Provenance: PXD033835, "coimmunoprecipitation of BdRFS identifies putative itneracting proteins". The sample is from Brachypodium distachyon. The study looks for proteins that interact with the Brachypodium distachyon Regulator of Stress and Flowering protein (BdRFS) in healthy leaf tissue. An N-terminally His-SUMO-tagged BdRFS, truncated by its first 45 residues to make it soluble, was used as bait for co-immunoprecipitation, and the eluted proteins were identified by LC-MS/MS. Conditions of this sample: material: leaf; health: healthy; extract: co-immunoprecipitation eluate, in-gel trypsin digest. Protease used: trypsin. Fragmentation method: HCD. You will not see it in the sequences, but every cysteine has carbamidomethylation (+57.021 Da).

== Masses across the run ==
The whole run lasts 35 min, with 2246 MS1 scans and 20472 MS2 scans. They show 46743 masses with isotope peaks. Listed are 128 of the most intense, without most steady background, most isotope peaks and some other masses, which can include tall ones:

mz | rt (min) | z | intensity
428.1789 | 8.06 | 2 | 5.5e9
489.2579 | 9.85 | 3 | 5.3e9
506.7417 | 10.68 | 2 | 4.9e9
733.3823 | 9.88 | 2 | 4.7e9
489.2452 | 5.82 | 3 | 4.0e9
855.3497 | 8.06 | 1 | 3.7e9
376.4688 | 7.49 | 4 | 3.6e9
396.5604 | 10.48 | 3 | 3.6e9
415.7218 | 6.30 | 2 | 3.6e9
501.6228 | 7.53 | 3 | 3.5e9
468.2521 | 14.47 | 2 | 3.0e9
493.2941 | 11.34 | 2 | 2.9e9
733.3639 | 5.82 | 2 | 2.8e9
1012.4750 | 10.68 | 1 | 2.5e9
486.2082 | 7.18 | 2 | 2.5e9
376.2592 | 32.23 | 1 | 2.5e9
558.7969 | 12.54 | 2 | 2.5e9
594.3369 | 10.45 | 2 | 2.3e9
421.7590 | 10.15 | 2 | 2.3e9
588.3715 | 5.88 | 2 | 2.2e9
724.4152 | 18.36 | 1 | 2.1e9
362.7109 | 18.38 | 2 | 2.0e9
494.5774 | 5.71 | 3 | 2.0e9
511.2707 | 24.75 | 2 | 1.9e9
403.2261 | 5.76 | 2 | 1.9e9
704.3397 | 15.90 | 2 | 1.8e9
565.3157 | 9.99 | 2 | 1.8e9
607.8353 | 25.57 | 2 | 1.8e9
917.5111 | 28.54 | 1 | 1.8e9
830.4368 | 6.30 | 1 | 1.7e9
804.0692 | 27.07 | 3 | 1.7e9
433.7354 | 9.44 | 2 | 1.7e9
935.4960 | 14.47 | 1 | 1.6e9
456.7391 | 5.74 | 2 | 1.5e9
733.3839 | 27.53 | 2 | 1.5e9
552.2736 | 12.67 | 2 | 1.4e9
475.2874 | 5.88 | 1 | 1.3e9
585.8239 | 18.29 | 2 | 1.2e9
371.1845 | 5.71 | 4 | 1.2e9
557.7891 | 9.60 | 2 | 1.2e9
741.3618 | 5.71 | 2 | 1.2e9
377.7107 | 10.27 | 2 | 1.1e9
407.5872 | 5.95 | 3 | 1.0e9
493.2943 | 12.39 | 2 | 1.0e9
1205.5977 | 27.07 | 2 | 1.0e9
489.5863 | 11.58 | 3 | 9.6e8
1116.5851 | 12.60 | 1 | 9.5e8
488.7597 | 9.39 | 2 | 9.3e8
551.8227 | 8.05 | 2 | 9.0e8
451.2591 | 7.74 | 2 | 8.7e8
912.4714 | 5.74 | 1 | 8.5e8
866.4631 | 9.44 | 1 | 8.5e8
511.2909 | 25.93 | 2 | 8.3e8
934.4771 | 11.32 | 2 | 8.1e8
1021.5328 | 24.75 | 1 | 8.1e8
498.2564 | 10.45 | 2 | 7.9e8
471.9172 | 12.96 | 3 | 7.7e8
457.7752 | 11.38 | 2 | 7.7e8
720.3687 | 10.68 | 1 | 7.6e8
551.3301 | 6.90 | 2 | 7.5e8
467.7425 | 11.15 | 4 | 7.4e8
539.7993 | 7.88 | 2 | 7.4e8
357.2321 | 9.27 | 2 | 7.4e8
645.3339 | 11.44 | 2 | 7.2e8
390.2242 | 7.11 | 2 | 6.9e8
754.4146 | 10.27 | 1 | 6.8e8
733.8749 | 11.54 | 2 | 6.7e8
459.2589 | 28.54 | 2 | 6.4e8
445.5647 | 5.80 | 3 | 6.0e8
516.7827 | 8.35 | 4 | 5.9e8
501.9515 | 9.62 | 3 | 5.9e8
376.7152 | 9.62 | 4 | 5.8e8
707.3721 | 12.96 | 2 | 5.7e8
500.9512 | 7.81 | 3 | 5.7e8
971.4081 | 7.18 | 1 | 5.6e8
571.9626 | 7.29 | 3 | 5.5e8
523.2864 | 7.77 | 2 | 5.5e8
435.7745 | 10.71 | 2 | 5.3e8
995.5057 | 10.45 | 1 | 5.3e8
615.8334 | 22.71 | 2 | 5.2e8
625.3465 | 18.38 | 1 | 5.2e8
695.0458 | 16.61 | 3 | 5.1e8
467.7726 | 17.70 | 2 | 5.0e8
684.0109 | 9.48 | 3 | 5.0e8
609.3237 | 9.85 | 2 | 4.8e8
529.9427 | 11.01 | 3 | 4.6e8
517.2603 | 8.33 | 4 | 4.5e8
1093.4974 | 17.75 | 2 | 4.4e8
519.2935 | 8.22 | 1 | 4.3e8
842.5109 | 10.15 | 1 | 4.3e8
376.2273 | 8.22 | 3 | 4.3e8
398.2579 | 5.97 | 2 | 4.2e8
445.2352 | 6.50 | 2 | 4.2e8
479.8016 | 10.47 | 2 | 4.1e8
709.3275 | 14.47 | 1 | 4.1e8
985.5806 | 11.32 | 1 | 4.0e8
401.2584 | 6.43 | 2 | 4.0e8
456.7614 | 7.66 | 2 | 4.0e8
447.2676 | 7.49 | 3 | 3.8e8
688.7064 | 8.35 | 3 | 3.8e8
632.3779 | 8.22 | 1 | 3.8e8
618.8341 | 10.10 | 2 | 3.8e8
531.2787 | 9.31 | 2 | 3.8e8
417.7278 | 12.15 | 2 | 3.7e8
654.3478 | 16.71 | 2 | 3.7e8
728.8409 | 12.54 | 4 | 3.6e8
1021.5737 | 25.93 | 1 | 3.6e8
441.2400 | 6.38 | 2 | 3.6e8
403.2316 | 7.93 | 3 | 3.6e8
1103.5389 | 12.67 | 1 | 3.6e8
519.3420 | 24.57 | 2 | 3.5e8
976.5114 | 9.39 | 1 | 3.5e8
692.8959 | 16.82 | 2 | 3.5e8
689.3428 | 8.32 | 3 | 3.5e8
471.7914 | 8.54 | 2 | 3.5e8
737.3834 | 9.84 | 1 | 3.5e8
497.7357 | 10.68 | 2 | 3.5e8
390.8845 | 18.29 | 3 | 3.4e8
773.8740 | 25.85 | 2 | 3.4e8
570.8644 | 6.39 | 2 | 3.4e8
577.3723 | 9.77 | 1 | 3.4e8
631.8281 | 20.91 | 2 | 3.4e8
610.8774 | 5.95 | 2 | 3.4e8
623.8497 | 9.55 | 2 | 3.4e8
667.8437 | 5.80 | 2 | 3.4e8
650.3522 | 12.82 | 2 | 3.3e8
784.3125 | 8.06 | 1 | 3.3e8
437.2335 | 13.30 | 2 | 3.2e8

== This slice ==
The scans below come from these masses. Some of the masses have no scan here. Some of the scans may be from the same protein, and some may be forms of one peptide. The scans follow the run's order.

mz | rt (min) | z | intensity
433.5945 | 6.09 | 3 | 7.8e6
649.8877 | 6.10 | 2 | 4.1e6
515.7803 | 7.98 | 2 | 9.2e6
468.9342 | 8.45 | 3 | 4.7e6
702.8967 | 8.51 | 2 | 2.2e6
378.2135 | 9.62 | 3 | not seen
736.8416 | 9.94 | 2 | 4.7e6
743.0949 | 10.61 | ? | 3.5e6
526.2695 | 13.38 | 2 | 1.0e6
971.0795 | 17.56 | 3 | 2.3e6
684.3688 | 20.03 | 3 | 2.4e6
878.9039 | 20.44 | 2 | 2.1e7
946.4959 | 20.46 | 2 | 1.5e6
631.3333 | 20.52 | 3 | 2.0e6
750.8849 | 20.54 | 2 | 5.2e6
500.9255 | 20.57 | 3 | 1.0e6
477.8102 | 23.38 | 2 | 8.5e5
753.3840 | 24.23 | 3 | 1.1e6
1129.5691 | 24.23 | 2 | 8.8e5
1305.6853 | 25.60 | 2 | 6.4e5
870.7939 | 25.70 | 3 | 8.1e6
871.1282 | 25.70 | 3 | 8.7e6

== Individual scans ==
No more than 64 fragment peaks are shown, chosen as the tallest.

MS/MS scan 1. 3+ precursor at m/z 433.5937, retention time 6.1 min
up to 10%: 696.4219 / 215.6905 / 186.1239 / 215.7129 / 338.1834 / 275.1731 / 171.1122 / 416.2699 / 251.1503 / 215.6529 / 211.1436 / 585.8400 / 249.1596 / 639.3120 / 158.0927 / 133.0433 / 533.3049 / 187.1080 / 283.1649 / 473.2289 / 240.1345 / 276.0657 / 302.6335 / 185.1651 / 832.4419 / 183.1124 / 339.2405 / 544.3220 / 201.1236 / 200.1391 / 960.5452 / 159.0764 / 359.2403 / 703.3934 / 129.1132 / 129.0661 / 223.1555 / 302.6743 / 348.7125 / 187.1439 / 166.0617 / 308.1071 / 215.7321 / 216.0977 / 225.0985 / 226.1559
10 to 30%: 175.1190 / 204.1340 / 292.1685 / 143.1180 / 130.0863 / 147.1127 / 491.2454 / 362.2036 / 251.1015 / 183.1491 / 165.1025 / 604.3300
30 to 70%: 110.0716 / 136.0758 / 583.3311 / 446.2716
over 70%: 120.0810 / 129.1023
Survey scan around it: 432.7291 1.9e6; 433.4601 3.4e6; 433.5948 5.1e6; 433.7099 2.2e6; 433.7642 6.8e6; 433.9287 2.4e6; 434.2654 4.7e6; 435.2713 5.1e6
Top hit: KPLKEVIESAGK (99%)
Marked peaks: y1-H2O 129.1023, y1-NH3 130.0863, y1 147.1127, y2-H2O 186.1239, y2-NH3 187.1080, y2 204.1340, b2 226.1559, y3 275.1731, b3 339.2405, y4 362.2036, y5 491.2454, y11(2+) 585.8400, y6 604.3300, y7 703.3934, y8 832.4419, y9 960.5452

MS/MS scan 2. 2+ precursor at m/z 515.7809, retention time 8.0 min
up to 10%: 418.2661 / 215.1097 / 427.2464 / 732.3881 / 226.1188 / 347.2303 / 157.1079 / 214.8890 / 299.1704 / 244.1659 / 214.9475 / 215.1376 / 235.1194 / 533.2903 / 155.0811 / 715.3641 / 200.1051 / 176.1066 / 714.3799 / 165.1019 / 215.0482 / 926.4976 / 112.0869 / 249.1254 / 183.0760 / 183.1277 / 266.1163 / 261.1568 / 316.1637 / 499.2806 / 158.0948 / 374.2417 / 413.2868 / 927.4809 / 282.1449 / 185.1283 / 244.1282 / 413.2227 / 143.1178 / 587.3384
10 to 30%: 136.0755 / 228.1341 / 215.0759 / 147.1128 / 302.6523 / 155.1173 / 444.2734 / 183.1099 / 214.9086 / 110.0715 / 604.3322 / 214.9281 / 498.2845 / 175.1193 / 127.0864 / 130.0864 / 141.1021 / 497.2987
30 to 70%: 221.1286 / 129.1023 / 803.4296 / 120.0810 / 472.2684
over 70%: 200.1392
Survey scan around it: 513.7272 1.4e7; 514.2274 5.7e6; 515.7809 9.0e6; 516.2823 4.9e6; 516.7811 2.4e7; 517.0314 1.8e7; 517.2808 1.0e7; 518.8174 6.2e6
Top hit: NIAQADASLK (99%)
Marked peaks: y1-H2O 129.1023, y1-NH3 130.0864, y1 147.1128, a2 200.1392, b2 228.1341, b3-NH3 282.1449, b3 299.1704, y3 347.2303, y4 418.2661, y5 533.2903, y6 604.3322, y7-H2O 714.3799, y7-NH3 715.3641, y7 732.3881, y8 803.4296

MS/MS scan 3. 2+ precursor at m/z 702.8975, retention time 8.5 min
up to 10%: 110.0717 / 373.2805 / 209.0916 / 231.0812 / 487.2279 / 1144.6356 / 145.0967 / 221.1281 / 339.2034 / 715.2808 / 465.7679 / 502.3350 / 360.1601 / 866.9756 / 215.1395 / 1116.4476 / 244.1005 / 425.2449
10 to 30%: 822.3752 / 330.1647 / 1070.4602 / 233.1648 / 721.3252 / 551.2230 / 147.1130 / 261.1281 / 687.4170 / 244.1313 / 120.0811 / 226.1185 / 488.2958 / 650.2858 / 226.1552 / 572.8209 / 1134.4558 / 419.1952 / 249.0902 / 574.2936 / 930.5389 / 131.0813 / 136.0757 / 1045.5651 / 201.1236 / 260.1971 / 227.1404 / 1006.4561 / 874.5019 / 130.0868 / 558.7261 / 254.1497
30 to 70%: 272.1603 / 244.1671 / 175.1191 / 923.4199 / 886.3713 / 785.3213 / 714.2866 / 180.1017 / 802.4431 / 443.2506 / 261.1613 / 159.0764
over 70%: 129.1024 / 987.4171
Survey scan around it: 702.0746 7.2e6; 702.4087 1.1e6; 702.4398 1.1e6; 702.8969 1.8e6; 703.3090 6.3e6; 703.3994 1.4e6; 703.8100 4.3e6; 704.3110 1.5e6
Top hit: FLVDKN(+0.98)GKVVER (99%)
Marked peaks: imm F 120.0811, y1 175.1191, a2 233.1648, b2 261.1613, b8-H2O(2+) 443.2506, y8(2+) 465.7679, y10(2+) 572.8209, y6 687.4170, y7 802.4431, y8 930.5389, y9 1045.5651, y10 1144.6356

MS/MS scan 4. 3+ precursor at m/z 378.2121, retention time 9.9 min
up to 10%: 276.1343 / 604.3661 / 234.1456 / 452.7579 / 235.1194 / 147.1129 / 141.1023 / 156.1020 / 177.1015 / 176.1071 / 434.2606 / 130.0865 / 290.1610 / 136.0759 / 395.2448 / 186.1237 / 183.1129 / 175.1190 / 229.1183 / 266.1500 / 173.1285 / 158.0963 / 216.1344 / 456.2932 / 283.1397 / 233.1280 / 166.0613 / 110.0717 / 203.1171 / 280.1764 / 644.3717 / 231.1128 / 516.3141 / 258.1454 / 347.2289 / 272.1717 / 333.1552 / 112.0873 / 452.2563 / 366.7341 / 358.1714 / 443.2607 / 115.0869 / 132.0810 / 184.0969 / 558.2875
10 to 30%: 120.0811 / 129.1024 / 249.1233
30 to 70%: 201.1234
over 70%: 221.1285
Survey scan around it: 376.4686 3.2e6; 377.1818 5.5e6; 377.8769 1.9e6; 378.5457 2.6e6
Top hit: DIDGKGISLSK (99%)
Marked peaks: y1-H2O 129.1024, y1-NH3 130.0865, y1 147.1129, a2 201.1234, y2-H2O 216.1344, b2 229.1183, y2 234.1456, int. GIS 258.1454, y3 347.2289, int. DGKG 358.1714, y7(2+) 366.7341, y8(2+) 395.2448, y4 434.2606, y9(2+) 452.7579, y6 604.3661

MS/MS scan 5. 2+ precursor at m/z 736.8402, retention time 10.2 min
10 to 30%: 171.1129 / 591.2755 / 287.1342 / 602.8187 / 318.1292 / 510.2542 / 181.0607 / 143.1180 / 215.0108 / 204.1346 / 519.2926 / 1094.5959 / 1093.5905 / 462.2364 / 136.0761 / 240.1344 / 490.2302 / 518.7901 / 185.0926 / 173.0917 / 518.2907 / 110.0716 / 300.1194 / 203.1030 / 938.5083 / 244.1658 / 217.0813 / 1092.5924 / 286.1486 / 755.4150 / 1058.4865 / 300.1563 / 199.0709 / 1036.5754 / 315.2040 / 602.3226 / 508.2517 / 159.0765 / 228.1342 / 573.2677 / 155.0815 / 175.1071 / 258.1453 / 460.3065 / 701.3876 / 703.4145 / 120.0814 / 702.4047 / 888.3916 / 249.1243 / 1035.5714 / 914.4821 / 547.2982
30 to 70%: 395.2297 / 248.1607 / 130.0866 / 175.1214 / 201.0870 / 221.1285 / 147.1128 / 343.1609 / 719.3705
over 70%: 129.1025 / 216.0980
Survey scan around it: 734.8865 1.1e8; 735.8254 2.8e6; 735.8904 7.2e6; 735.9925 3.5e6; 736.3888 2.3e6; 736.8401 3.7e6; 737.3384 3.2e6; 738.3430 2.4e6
Top hit: no peptide assigned

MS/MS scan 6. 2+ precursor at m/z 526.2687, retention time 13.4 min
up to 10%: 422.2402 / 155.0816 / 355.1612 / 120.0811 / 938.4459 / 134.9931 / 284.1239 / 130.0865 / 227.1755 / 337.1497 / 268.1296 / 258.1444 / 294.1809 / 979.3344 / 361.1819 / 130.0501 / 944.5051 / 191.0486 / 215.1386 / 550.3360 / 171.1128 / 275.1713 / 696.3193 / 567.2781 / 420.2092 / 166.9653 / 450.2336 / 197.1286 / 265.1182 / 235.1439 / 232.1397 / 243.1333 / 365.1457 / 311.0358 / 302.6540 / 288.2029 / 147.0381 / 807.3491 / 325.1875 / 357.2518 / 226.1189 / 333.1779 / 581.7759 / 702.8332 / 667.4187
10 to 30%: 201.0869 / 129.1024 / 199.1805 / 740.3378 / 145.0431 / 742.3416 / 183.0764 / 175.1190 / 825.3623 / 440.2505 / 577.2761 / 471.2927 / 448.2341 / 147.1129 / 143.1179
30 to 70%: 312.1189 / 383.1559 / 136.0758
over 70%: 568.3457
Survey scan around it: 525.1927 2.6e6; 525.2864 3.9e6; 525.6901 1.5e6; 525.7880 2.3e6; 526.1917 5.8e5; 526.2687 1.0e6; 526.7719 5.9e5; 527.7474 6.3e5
Top hit: ILEEFSGEK (90%)
Marked peaks: imm F 120.0811, y1-H2O 129.1024, y1-NH3 130.0865, y1 147.1129, a2 199.1805, b2 227.1755, y2-H2O 258.1444, y3 333.1779, y4 420.2092, y5 567.2781, y6 696.3193, y7-H2O 807.3491, y7 825.3623, y8 938.4459

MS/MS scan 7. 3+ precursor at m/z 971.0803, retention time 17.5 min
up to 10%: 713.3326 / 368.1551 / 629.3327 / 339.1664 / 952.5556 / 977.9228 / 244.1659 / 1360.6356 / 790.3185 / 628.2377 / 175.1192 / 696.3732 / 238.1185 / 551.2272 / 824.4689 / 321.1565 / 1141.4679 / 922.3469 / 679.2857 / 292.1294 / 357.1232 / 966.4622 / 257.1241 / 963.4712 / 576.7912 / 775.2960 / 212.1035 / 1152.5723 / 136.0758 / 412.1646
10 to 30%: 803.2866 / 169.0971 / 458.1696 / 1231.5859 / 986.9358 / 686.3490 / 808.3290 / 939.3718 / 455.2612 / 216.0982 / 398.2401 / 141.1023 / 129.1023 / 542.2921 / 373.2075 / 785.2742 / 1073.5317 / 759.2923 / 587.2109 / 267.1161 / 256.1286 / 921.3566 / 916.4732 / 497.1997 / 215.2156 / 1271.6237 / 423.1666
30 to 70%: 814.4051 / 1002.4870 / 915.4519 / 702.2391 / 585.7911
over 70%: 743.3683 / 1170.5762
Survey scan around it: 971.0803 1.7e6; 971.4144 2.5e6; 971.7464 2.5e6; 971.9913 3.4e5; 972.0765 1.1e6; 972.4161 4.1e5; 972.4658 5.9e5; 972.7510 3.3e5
Top hit: MYQGAGAEMPGGMDEDTPASTAGGSSGPGPK (99%)
Marked peaks: y1-H2O 129.1023, imm Y 136.0758, int. PA-CO 141.1023, int. PA 169.0971, int. PGG 212.1035, int. PAS-H2O 238.1185, y2 244.1659, int. PAS 256.1286, int. QGA 257.1241, a2 267.1161, int. YQ 292.1294, y4 398.2401, b3 423.1666, y5 455.2612, int. PGGMD 458.1696, y6 542.2921, b5 551.2272, y14-H2O(2+) 576.7912, y14(2+) 585.7911, int. PGGMDE 587.2109, y7 629.3327, b7 679.2857, y8 686.3490, y9 743.3683, b8-H2O 790.3185, b8 808.3290, y10 814.4051, y11 915.4519, b9-H2O 921.3566, b9-NH3 922.3469, b9 939.3718, y22-H2O(2+) 977.9228, y22(2+) 986.9358, y12 1002.4870, y13 1073.5317, y14-H2O 1152.5723, y14 1170.5762, y15 1271.6237

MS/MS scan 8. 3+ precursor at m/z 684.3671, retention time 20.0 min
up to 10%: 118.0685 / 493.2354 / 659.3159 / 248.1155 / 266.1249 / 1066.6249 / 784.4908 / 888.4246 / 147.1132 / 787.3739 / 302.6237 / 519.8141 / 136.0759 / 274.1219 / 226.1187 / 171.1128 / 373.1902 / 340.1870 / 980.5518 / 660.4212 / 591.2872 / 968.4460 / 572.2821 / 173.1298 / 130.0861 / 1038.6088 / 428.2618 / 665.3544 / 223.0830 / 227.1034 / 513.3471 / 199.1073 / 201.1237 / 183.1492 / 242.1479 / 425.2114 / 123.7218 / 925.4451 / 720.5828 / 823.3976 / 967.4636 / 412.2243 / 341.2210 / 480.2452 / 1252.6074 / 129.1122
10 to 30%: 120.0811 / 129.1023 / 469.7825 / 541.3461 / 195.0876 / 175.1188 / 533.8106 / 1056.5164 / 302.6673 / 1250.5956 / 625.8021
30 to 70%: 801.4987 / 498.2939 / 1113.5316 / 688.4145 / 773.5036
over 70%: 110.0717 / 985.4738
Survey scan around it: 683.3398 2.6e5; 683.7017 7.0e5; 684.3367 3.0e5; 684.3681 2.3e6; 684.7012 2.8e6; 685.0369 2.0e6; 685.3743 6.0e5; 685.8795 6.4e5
Top hit: RGTIIFIHGAPTQSFSYR (99%)
Marked peaks: imm H 110.0717, imm F 120.0811, a1 129.1122, imm Y 136.0759, int. PT-CO 171.1128, y1 175.1188, int. HG 195.0876, int. PT 199.1073, int. GAP 226.1187, int. HGA 266.1249, y3 425.2114, b4 428.2618, b8(2+) 469.7825, y8(2+) 493.2354, b9(2+) 498.2939, a5 513.3471, b10(2+) 533.8106, b5 541.3461, y4 572.2821, y11(2+) 625.8021, y5 659.3159, a6 660.4212, b6 688.4145, a7 773.5036, y6 787.3739, b7 801.4987, y7 888.4246, y8-H2O 967.4636, y8-NH3 968.4460, y8 985.4738, y9 1056.5164, b10 1066.6249, y10 1113.5316, y11 1250.5956

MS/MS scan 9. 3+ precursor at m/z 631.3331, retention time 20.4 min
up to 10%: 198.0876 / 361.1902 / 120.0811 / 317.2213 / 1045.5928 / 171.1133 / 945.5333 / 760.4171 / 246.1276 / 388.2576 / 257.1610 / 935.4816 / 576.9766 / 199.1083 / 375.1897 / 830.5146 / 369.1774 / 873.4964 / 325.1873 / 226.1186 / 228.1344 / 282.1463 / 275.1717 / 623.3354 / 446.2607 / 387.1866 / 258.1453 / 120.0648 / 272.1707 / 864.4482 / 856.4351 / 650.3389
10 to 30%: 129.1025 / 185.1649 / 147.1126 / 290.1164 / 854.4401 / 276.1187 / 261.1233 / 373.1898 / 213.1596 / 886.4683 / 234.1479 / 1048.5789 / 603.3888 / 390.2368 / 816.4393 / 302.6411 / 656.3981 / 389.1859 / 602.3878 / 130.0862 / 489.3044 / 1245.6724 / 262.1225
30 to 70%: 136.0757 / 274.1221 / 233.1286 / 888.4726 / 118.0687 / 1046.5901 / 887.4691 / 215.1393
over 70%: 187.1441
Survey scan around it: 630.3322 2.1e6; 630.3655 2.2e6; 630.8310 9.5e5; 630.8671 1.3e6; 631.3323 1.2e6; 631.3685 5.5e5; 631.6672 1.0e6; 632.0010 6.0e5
Top hit: YPPTTSPFQIEKDIQK (90%)
Marked peaks: imm F 120.0811, y1-H2O 129.1025, y1-NH3 130.0862, imm Y 136.0757, y1 147.1126, a2 233.1286, y2-H2O 257.1610, y2-NH3 258.1453, b2 261.1233, y2 275.1717, int. PTTS 387.1866, y3 388.2576, y15(3+) 576.9766, y10(2+) 623.3354, y6 760.4171, y14(2+) 816.4393, y15-NH3(2+) 856.4351, b15-H2O(2+) 864.4482, y7 873.4964, y10 1245.6724
Probable second peptide in the scan: TLTDNIIVGVSK/2 at m/z 630.37, with b2 215.1393, y4 390.2368, y5 489.3044, y6 602.3878, y10 1045.5928

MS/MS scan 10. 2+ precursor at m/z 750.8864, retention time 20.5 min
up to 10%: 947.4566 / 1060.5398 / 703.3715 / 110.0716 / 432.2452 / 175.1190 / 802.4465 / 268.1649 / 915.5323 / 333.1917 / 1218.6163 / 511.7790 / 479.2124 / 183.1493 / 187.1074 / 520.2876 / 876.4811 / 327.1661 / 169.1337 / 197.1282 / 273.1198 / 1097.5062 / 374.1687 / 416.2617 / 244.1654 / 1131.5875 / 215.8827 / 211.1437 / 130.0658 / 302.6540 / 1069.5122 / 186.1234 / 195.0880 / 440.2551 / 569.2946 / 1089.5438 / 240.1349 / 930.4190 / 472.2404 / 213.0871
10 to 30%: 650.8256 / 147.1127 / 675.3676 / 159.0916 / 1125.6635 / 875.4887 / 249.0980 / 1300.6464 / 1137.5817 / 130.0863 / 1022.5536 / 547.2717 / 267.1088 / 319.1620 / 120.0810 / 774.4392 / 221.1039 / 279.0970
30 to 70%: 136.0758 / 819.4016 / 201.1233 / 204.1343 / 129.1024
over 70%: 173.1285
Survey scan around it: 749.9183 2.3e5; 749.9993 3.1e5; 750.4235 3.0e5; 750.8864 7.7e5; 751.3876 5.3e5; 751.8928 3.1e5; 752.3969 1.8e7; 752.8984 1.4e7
Top hit: SIYDFTVKDIDGK (99%)
Marked peaks: imm F 120.0810, y1-H2O 129.1024, y1-NH3 130.0863, imm Y 136.0758, y1 147.1127, a2 173.1285, y2-H2O 186.1234, y2-NH3 187.1074, b2 201.1233, y2 204.1343, int. YD 279.0970, y3 319.1620, y4 432.2452, int. KDID 472.2404, b4 479.2124, y9(2+) 511.7790, y5 547.2717, y10(2+) 569.2946, y11(2+) 650.8256, y6 675.3676, y7 774.4392, y8 875.4887, y9 1022.5536, b9 1069.5122, y10 1137.5817, y11 1300.6464

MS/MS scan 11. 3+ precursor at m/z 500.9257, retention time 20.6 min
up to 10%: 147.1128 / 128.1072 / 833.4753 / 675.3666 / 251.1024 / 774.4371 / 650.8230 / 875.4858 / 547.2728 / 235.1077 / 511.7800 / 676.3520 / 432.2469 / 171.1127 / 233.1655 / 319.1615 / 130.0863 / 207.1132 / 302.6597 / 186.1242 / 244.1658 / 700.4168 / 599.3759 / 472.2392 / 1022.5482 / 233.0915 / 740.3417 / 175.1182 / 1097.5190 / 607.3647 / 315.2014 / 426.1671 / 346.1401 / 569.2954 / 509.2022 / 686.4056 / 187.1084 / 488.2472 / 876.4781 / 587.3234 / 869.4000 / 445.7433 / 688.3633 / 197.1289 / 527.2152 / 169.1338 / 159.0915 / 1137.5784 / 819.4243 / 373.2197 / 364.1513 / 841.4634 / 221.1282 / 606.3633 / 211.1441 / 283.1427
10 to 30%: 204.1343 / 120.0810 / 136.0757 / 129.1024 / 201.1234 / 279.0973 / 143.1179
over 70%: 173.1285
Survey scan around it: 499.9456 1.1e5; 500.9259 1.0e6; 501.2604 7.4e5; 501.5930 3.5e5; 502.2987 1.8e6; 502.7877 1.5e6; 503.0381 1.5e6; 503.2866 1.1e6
The same neutral mass as scan 10, at another charge and at about the same time. Shared peaks include scan 10's y6, y7, y8, y9, y9(2+), y10, y10(2+) and y11(2+).
Top hit: SIYDFTVKDIDGK (99%)
Marked peaks: imm F 120.0810, y1-H2O 129.1024, y1-NH3 130.0863, imm Y 136.0757, y1 147.1128, a2 173.1285, y2-H2O 186.1242, y2-NH3 187.1084, b2 201.1234, y2 204.1343, int. YD-CO 251.1024, int. YD 279.0973, y3 319.1615, int. DFT-H2O 346.1401, int. DFT 364.1513, int. YDF 426.1671, y4 432.2469, int. KDID 472.2392, y9(2+) 511.7800, int. YDFT 527.2152, y5 547.2728, y10(2+) 569.2954, y11(2+) 650.8230, y6 675.3666, y7 774.4371, y8 875.4858, y9 1022.5482, y10 1137.5784

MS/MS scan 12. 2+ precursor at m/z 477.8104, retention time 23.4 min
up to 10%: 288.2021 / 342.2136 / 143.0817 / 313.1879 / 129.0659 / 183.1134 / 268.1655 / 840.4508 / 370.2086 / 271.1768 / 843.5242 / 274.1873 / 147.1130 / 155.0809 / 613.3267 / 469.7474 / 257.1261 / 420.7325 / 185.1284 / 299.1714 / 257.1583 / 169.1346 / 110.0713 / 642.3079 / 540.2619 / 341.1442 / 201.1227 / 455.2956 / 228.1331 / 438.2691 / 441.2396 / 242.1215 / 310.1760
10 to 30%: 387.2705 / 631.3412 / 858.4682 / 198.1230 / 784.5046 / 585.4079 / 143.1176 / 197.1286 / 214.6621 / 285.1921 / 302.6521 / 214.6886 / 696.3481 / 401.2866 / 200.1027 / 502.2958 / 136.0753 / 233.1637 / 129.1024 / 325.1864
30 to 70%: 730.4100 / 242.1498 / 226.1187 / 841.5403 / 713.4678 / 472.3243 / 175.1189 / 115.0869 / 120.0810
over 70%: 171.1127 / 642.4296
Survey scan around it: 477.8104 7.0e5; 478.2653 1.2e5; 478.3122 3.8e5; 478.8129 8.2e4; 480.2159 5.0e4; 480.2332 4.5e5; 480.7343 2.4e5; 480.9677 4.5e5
Top hit: LGAAGLALLR (99%)
Marked peaks: int. AA-CO 115.0869, int. GA 129.0659, int. AA 143.0817, a2 143.1176, b2 171.1127, y1 175.1189, int. LA 185.1284, int. GAA 200.1027, b3 242.1498, int. GAAG 257.1261, y2-NH3 271.1768, a4 285.1921, y2 288.2021, b4 313.1879, a5 342.2136, b5 370.2086, y3 401.2866, y4-NH3 455.2956, y4 472.3243, y5 585.4079, y6 642.4296, y7 713.4678, y8 784.5046

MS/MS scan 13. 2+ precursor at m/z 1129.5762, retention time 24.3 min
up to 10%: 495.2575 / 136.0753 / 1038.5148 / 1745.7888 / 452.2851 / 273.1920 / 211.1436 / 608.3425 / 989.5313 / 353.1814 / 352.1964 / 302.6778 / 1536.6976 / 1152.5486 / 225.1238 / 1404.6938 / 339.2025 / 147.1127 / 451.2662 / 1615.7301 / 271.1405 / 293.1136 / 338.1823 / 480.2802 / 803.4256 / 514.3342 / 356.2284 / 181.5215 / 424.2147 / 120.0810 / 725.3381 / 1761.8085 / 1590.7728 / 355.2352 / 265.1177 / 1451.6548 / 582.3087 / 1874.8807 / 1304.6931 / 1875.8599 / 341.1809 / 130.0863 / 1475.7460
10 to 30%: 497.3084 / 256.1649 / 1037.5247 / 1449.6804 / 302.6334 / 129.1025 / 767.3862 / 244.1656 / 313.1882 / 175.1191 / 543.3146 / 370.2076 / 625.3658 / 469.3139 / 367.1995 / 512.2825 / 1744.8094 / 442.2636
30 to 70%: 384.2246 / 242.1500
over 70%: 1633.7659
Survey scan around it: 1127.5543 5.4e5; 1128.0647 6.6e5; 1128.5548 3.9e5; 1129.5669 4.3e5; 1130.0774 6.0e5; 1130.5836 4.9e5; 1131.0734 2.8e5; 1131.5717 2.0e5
Top hit: AAIQLQPSPAEDGNVGQMLYR (90%)
Marked peaks: imm Y 136.0753, y1 175.1191, int. IQ 242.1500, b3 256.1649, int. GNV 271.1405, int. AIQ 313.1882, y2 338.1823, int. LQP 339.2025, int. PSPA 353.1814, int. IQL 355.2352, a4 356.2284, b4-NH3 367.1995, int. QLQ 370.2076, b4 384.2246, y3 451.2662, a5 469.3139, b5-NH3 480.2802, b5 497.3084, y4 582.3087, b6-NH3 608.3425, b6 625.3658, y13(2+) 725.3381, y6 767.3862, y9 1037.5247, y10 1152.5486, y13 1449.6804, y14 1536.6976, y15 1633.7659, y16-NH3 1744.8094, y16 1761.8085

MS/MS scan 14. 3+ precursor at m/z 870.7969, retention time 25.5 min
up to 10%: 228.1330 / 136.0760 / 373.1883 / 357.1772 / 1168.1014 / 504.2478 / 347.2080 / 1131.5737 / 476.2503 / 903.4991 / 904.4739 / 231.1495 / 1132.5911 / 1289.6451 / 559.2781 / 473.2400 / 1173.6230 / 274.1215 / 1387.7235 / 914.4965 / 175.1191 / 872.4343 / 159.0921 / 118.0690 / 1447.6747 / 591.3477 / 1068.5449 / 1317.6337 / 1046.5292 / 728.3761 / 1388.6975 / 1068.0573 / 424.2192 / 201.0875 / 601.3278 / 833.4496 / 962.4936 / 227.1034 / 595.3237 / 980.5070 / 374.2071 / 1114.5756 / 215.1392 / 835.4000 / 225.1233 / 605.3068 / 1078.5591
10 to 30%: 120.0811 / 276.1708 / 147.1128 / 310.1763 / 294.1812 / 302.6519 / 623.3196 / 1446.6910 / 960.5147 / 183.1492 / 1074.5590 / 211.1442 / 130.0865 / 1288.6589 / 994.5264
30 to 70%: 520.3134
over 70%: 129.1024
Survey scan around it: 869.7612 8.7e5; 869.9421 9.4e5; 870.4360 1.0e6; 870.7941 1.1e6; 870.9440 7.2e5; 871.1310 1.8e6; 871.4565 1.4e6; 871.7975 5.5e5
Top hit: FKAEFPIFDKVDVNGPNTAPIYK (99%)
Marked peaks: imm F 120.0811, y1-H2O 129.1024, y1-NH3 130.0865, imm Y 136.0760, y1 147.1128, int. PI-CO 183.1492, int. AE 201.0875, int. PI 211.1442, b2 276.1708, y2 310.1763, b3 347.2080, int. PIY 374.2071, int. PIFD 473.2400, b4 476.2503, y4 520.3134, y5 591.3477, a5 595.3237, b5-H2O 605.3068, b5 623.3196, b7 833.4496, y8 903.4991, y9 960.5147, y18(2+) 994.5264, y19(2+) 1068.0573, y10 1074.5590, y20(2+) 1132.5911, y21(2+) 1168.1014, y11 1173.6230, y12 1288.6589, y13 1387.7235

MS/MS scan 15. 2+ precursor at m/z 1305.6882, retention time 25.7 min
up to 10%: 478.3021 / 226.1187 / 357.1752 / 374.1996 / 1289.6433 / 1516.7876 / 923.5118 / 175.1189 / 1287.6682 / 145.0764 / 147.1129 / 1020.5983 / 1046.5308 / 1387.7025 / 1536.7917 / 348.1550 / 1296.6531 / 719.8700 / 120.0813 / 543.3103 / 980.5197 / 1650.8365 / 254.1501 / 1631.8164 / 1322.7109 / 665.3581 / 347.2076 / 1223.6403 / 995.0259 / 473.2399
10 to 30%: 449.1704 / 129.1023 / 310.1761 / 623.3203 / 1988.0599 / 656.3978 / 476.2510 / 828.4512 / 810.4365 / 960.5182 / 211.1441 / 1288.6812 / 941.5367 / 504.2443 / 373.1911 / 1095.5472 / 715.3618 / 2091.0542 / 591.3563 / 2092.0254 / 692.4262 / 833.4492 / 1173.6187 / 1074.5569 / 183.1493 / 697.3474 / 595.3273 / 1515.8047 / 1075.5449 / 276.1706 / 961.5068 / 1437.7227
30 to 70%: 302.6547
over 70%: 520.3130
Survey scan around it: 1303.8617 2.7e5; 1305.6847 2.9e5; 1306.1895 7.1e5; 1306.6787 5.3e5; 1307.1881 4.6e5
Same neutral mass as scan 14, in a different charge state and at about the same time. The peaks in common include that scan's y1, y2, y4, y5, y9, y10, y11 and y13.
Top hit: FKAEFPIFDKVDVNGPNTAPIYK (99%)
Marked peaks: imm F 120.0813, y1-H2O 129.1023, y1 147.1129, int. PI-CO 183.1493, int. PI 211.1441, b2 276.1706, y2 310.1761, b3 347.2076, int. AEF 348.1550, int. PIFD 473.2399, b4 476.2510, y4 520.3130, y5 591.3563, a5 595.3273, b5 623.3203, b7 833.4492, y9 960.5182, b8 980.5197, y10 1074.5569, b9 1095.5472, y11 1173.6187, b10 1223.6403, precursor-H2O(2+) 1296.6531, b11 1322.7109, y13 1387.7025, b12 1437.7227, y14 1515.8047, b13 1536.7917, b14 1650.8365, y18 1988.0599, b19 2091.0542

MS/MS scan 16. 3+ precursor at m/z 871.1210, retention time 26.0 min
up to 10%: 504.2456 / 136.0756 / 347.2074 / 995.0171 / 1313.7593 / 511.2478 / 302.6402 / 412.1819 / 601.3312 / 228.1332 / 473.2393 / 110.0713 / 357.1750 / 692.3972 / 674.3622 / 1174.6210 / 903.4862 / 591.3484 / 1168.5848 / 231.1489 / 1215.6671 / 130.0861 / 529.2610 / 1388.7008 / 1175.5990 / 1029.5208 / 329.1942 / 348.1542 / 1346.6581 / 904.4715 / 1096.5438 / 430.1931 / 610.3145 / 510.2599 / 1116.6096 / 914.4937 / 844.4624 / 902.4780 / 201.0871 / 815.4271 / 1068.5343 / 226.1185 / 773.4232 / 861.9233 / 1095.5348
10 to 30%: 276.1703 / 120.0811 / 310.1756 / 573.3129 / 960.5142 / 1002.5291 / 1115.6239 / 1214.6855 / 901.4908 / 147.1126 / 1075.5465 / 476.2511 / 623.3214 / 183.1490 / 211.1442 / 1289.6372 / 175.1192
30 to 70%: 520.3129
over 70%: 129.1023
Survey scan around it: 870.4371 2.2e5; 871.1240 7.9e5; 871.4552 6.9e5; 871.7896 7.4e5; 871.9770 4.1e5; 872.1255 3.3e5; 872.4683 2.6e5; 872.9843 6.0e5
Against scan 14, this peptide measures about 0.97 Da heavier. The peaks in common include scan 14's b4, b5, y1, y2, y4, y5, y8 and y9. Moved by the same mass, divided by the ion's charge: scan 14's y10 to 1075.5465, y11 to 1174.6210, y12 to 1289.6372, y13 to 1388.7008, y18(2+) to 995.0171.
Top hit: FKAEFPIFDKVDVN(+0.98)GPNTAPIYK (99%)
Marked peaks: imm F 120.0811, y1-H2O 129.1023, y1-NH3 130.0861, imm Y 136.0756, y1 147.1126, int. PI-CO 183.1490, int. AE 201.0871, int. PI 211.1442, b2 276.1703, y2 310.1756, b3-H2O 329.1942, b3 347.2074, int. AEF 348.1542, int. PIFD 473.2393, b4 476.2511, y4 520.3129, y5 591.3484, int. PIFDK 601.3312, b5 623.3214, y6 692.3972, y8 903.4862, y9 960.5142, y18(2+) 995.0171, y10 1075.5465, y21(2+) 1168.5848, y11 1174.6210, y12 1289.6372, y13 1388.7008

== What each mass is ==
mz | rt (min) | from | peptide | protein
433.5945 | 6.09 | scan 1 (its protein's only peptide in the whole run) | KPLKEVIESAGK | indole-3-glycerol-phosphate synthase (I1IWP2) (rests on one peptide)
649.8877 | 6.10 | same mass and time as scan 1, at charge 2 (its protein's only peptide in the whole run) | KPLKEVIESAGK | indole-3-glycerol-phosphate synthase (I1IWP2) (rests on one peptide)
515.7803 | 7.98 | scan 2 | NIAQADASLK | D-3-phosphoglycerate dehydrogenase (I1GMW1)
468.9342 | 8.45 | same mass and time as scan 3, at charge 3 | FLVDKN(+0.98)GKVVER | Glutathione peroxidase (I1H099)
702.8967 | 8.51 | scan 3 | FLVDKN(+0.98)GKVVER | Glutathione peroxidase (I1H099)
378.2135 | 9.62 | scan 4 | DIDGKGISLSK | Glutathione peroxidase (I1H099)
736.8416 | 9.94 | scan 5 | unassigned | -
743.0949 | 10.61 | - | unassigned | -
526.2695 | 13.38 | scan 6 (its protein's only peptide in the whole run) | ILEEFSGEK | 5-oxoprolinase (I1I5H1) (rests on one peptide)
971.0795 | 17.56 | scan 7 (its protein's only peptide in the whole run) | MYQGAGAEMPGGMDEDTPASTAGGSSGPGPK | Uncharacterized protein (I1H6Y3) (rests on one peptide)
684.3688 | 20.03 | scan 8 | RGTIIFIHGAPTQSFSYR | AB hydrolase-1 domain-containing protein (I1J2I2)
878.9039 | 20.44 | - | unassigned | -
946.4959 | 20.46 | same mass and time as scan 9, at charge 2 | YPPTTSPFQIEKDIQK | Glutathione peroxidase (I1H099)
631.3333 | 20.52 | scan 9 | YPPTTSPFQIEKDIQK | Glutathione peroxidase (I1H099)
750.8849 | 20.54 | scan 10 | SIYDFTVKDIDGK | Glutathione peroxidase (I1H099)
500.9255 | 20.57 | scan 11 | SIYDFTVKDIDGK | Glutathione peroxidase (I1H099)
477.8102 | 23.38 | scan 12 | LGAAGLALLR | D-3-phosphoglycerate dehydrogenase (I1GMW1)
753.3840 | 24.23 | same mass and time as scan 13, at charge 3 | AAIQLQPSPAEDGNVGQMLYR | AB hydrolase-1 domain-containing protein (I1J2I2)
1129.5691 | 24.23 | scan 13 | AAIQLQPSPAEDGNVGQMLYR | AB hydrolase-1 domain-containing protein (I1J2I2)
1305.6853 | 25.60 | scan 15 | FKAEFPIFDKVDVNGPNTAPIYK | Glutathione peroxidase (I1H099)
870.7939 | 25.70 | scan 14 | FKAEFPIFDKVDVNGPNTAPIYK | Glutathione peroxidase (I1H099)
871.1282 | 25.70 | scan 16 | FKAEFPIFDKVDVN(+0.98)GPNTAPIYK | Glutathione peroxidase (I1H099)

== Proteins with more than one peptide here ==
- Scans 2 and 12: 2 peptides of D-3-phosphoglycerate dehydrogenase (LOC100835574, I1GMW1). These scans cover residues 85-94 and 190-199 of its 618 residues.
- Scans 3, 4, 9, 10, 11, 14, 15 and 16: 5 peptides of Glutathione peroxidase (LOC100823240, I1H099). These scans cover residues 68-86, 152-174 and 195-222 of its 226 residues.
- Scans 8 and 13: 2 peptides of AB hydrolase-1 domain-containing protein (LOC100826721, I1J2I2). These scans cover residues 85-105 and 136-153 of its 392 residues.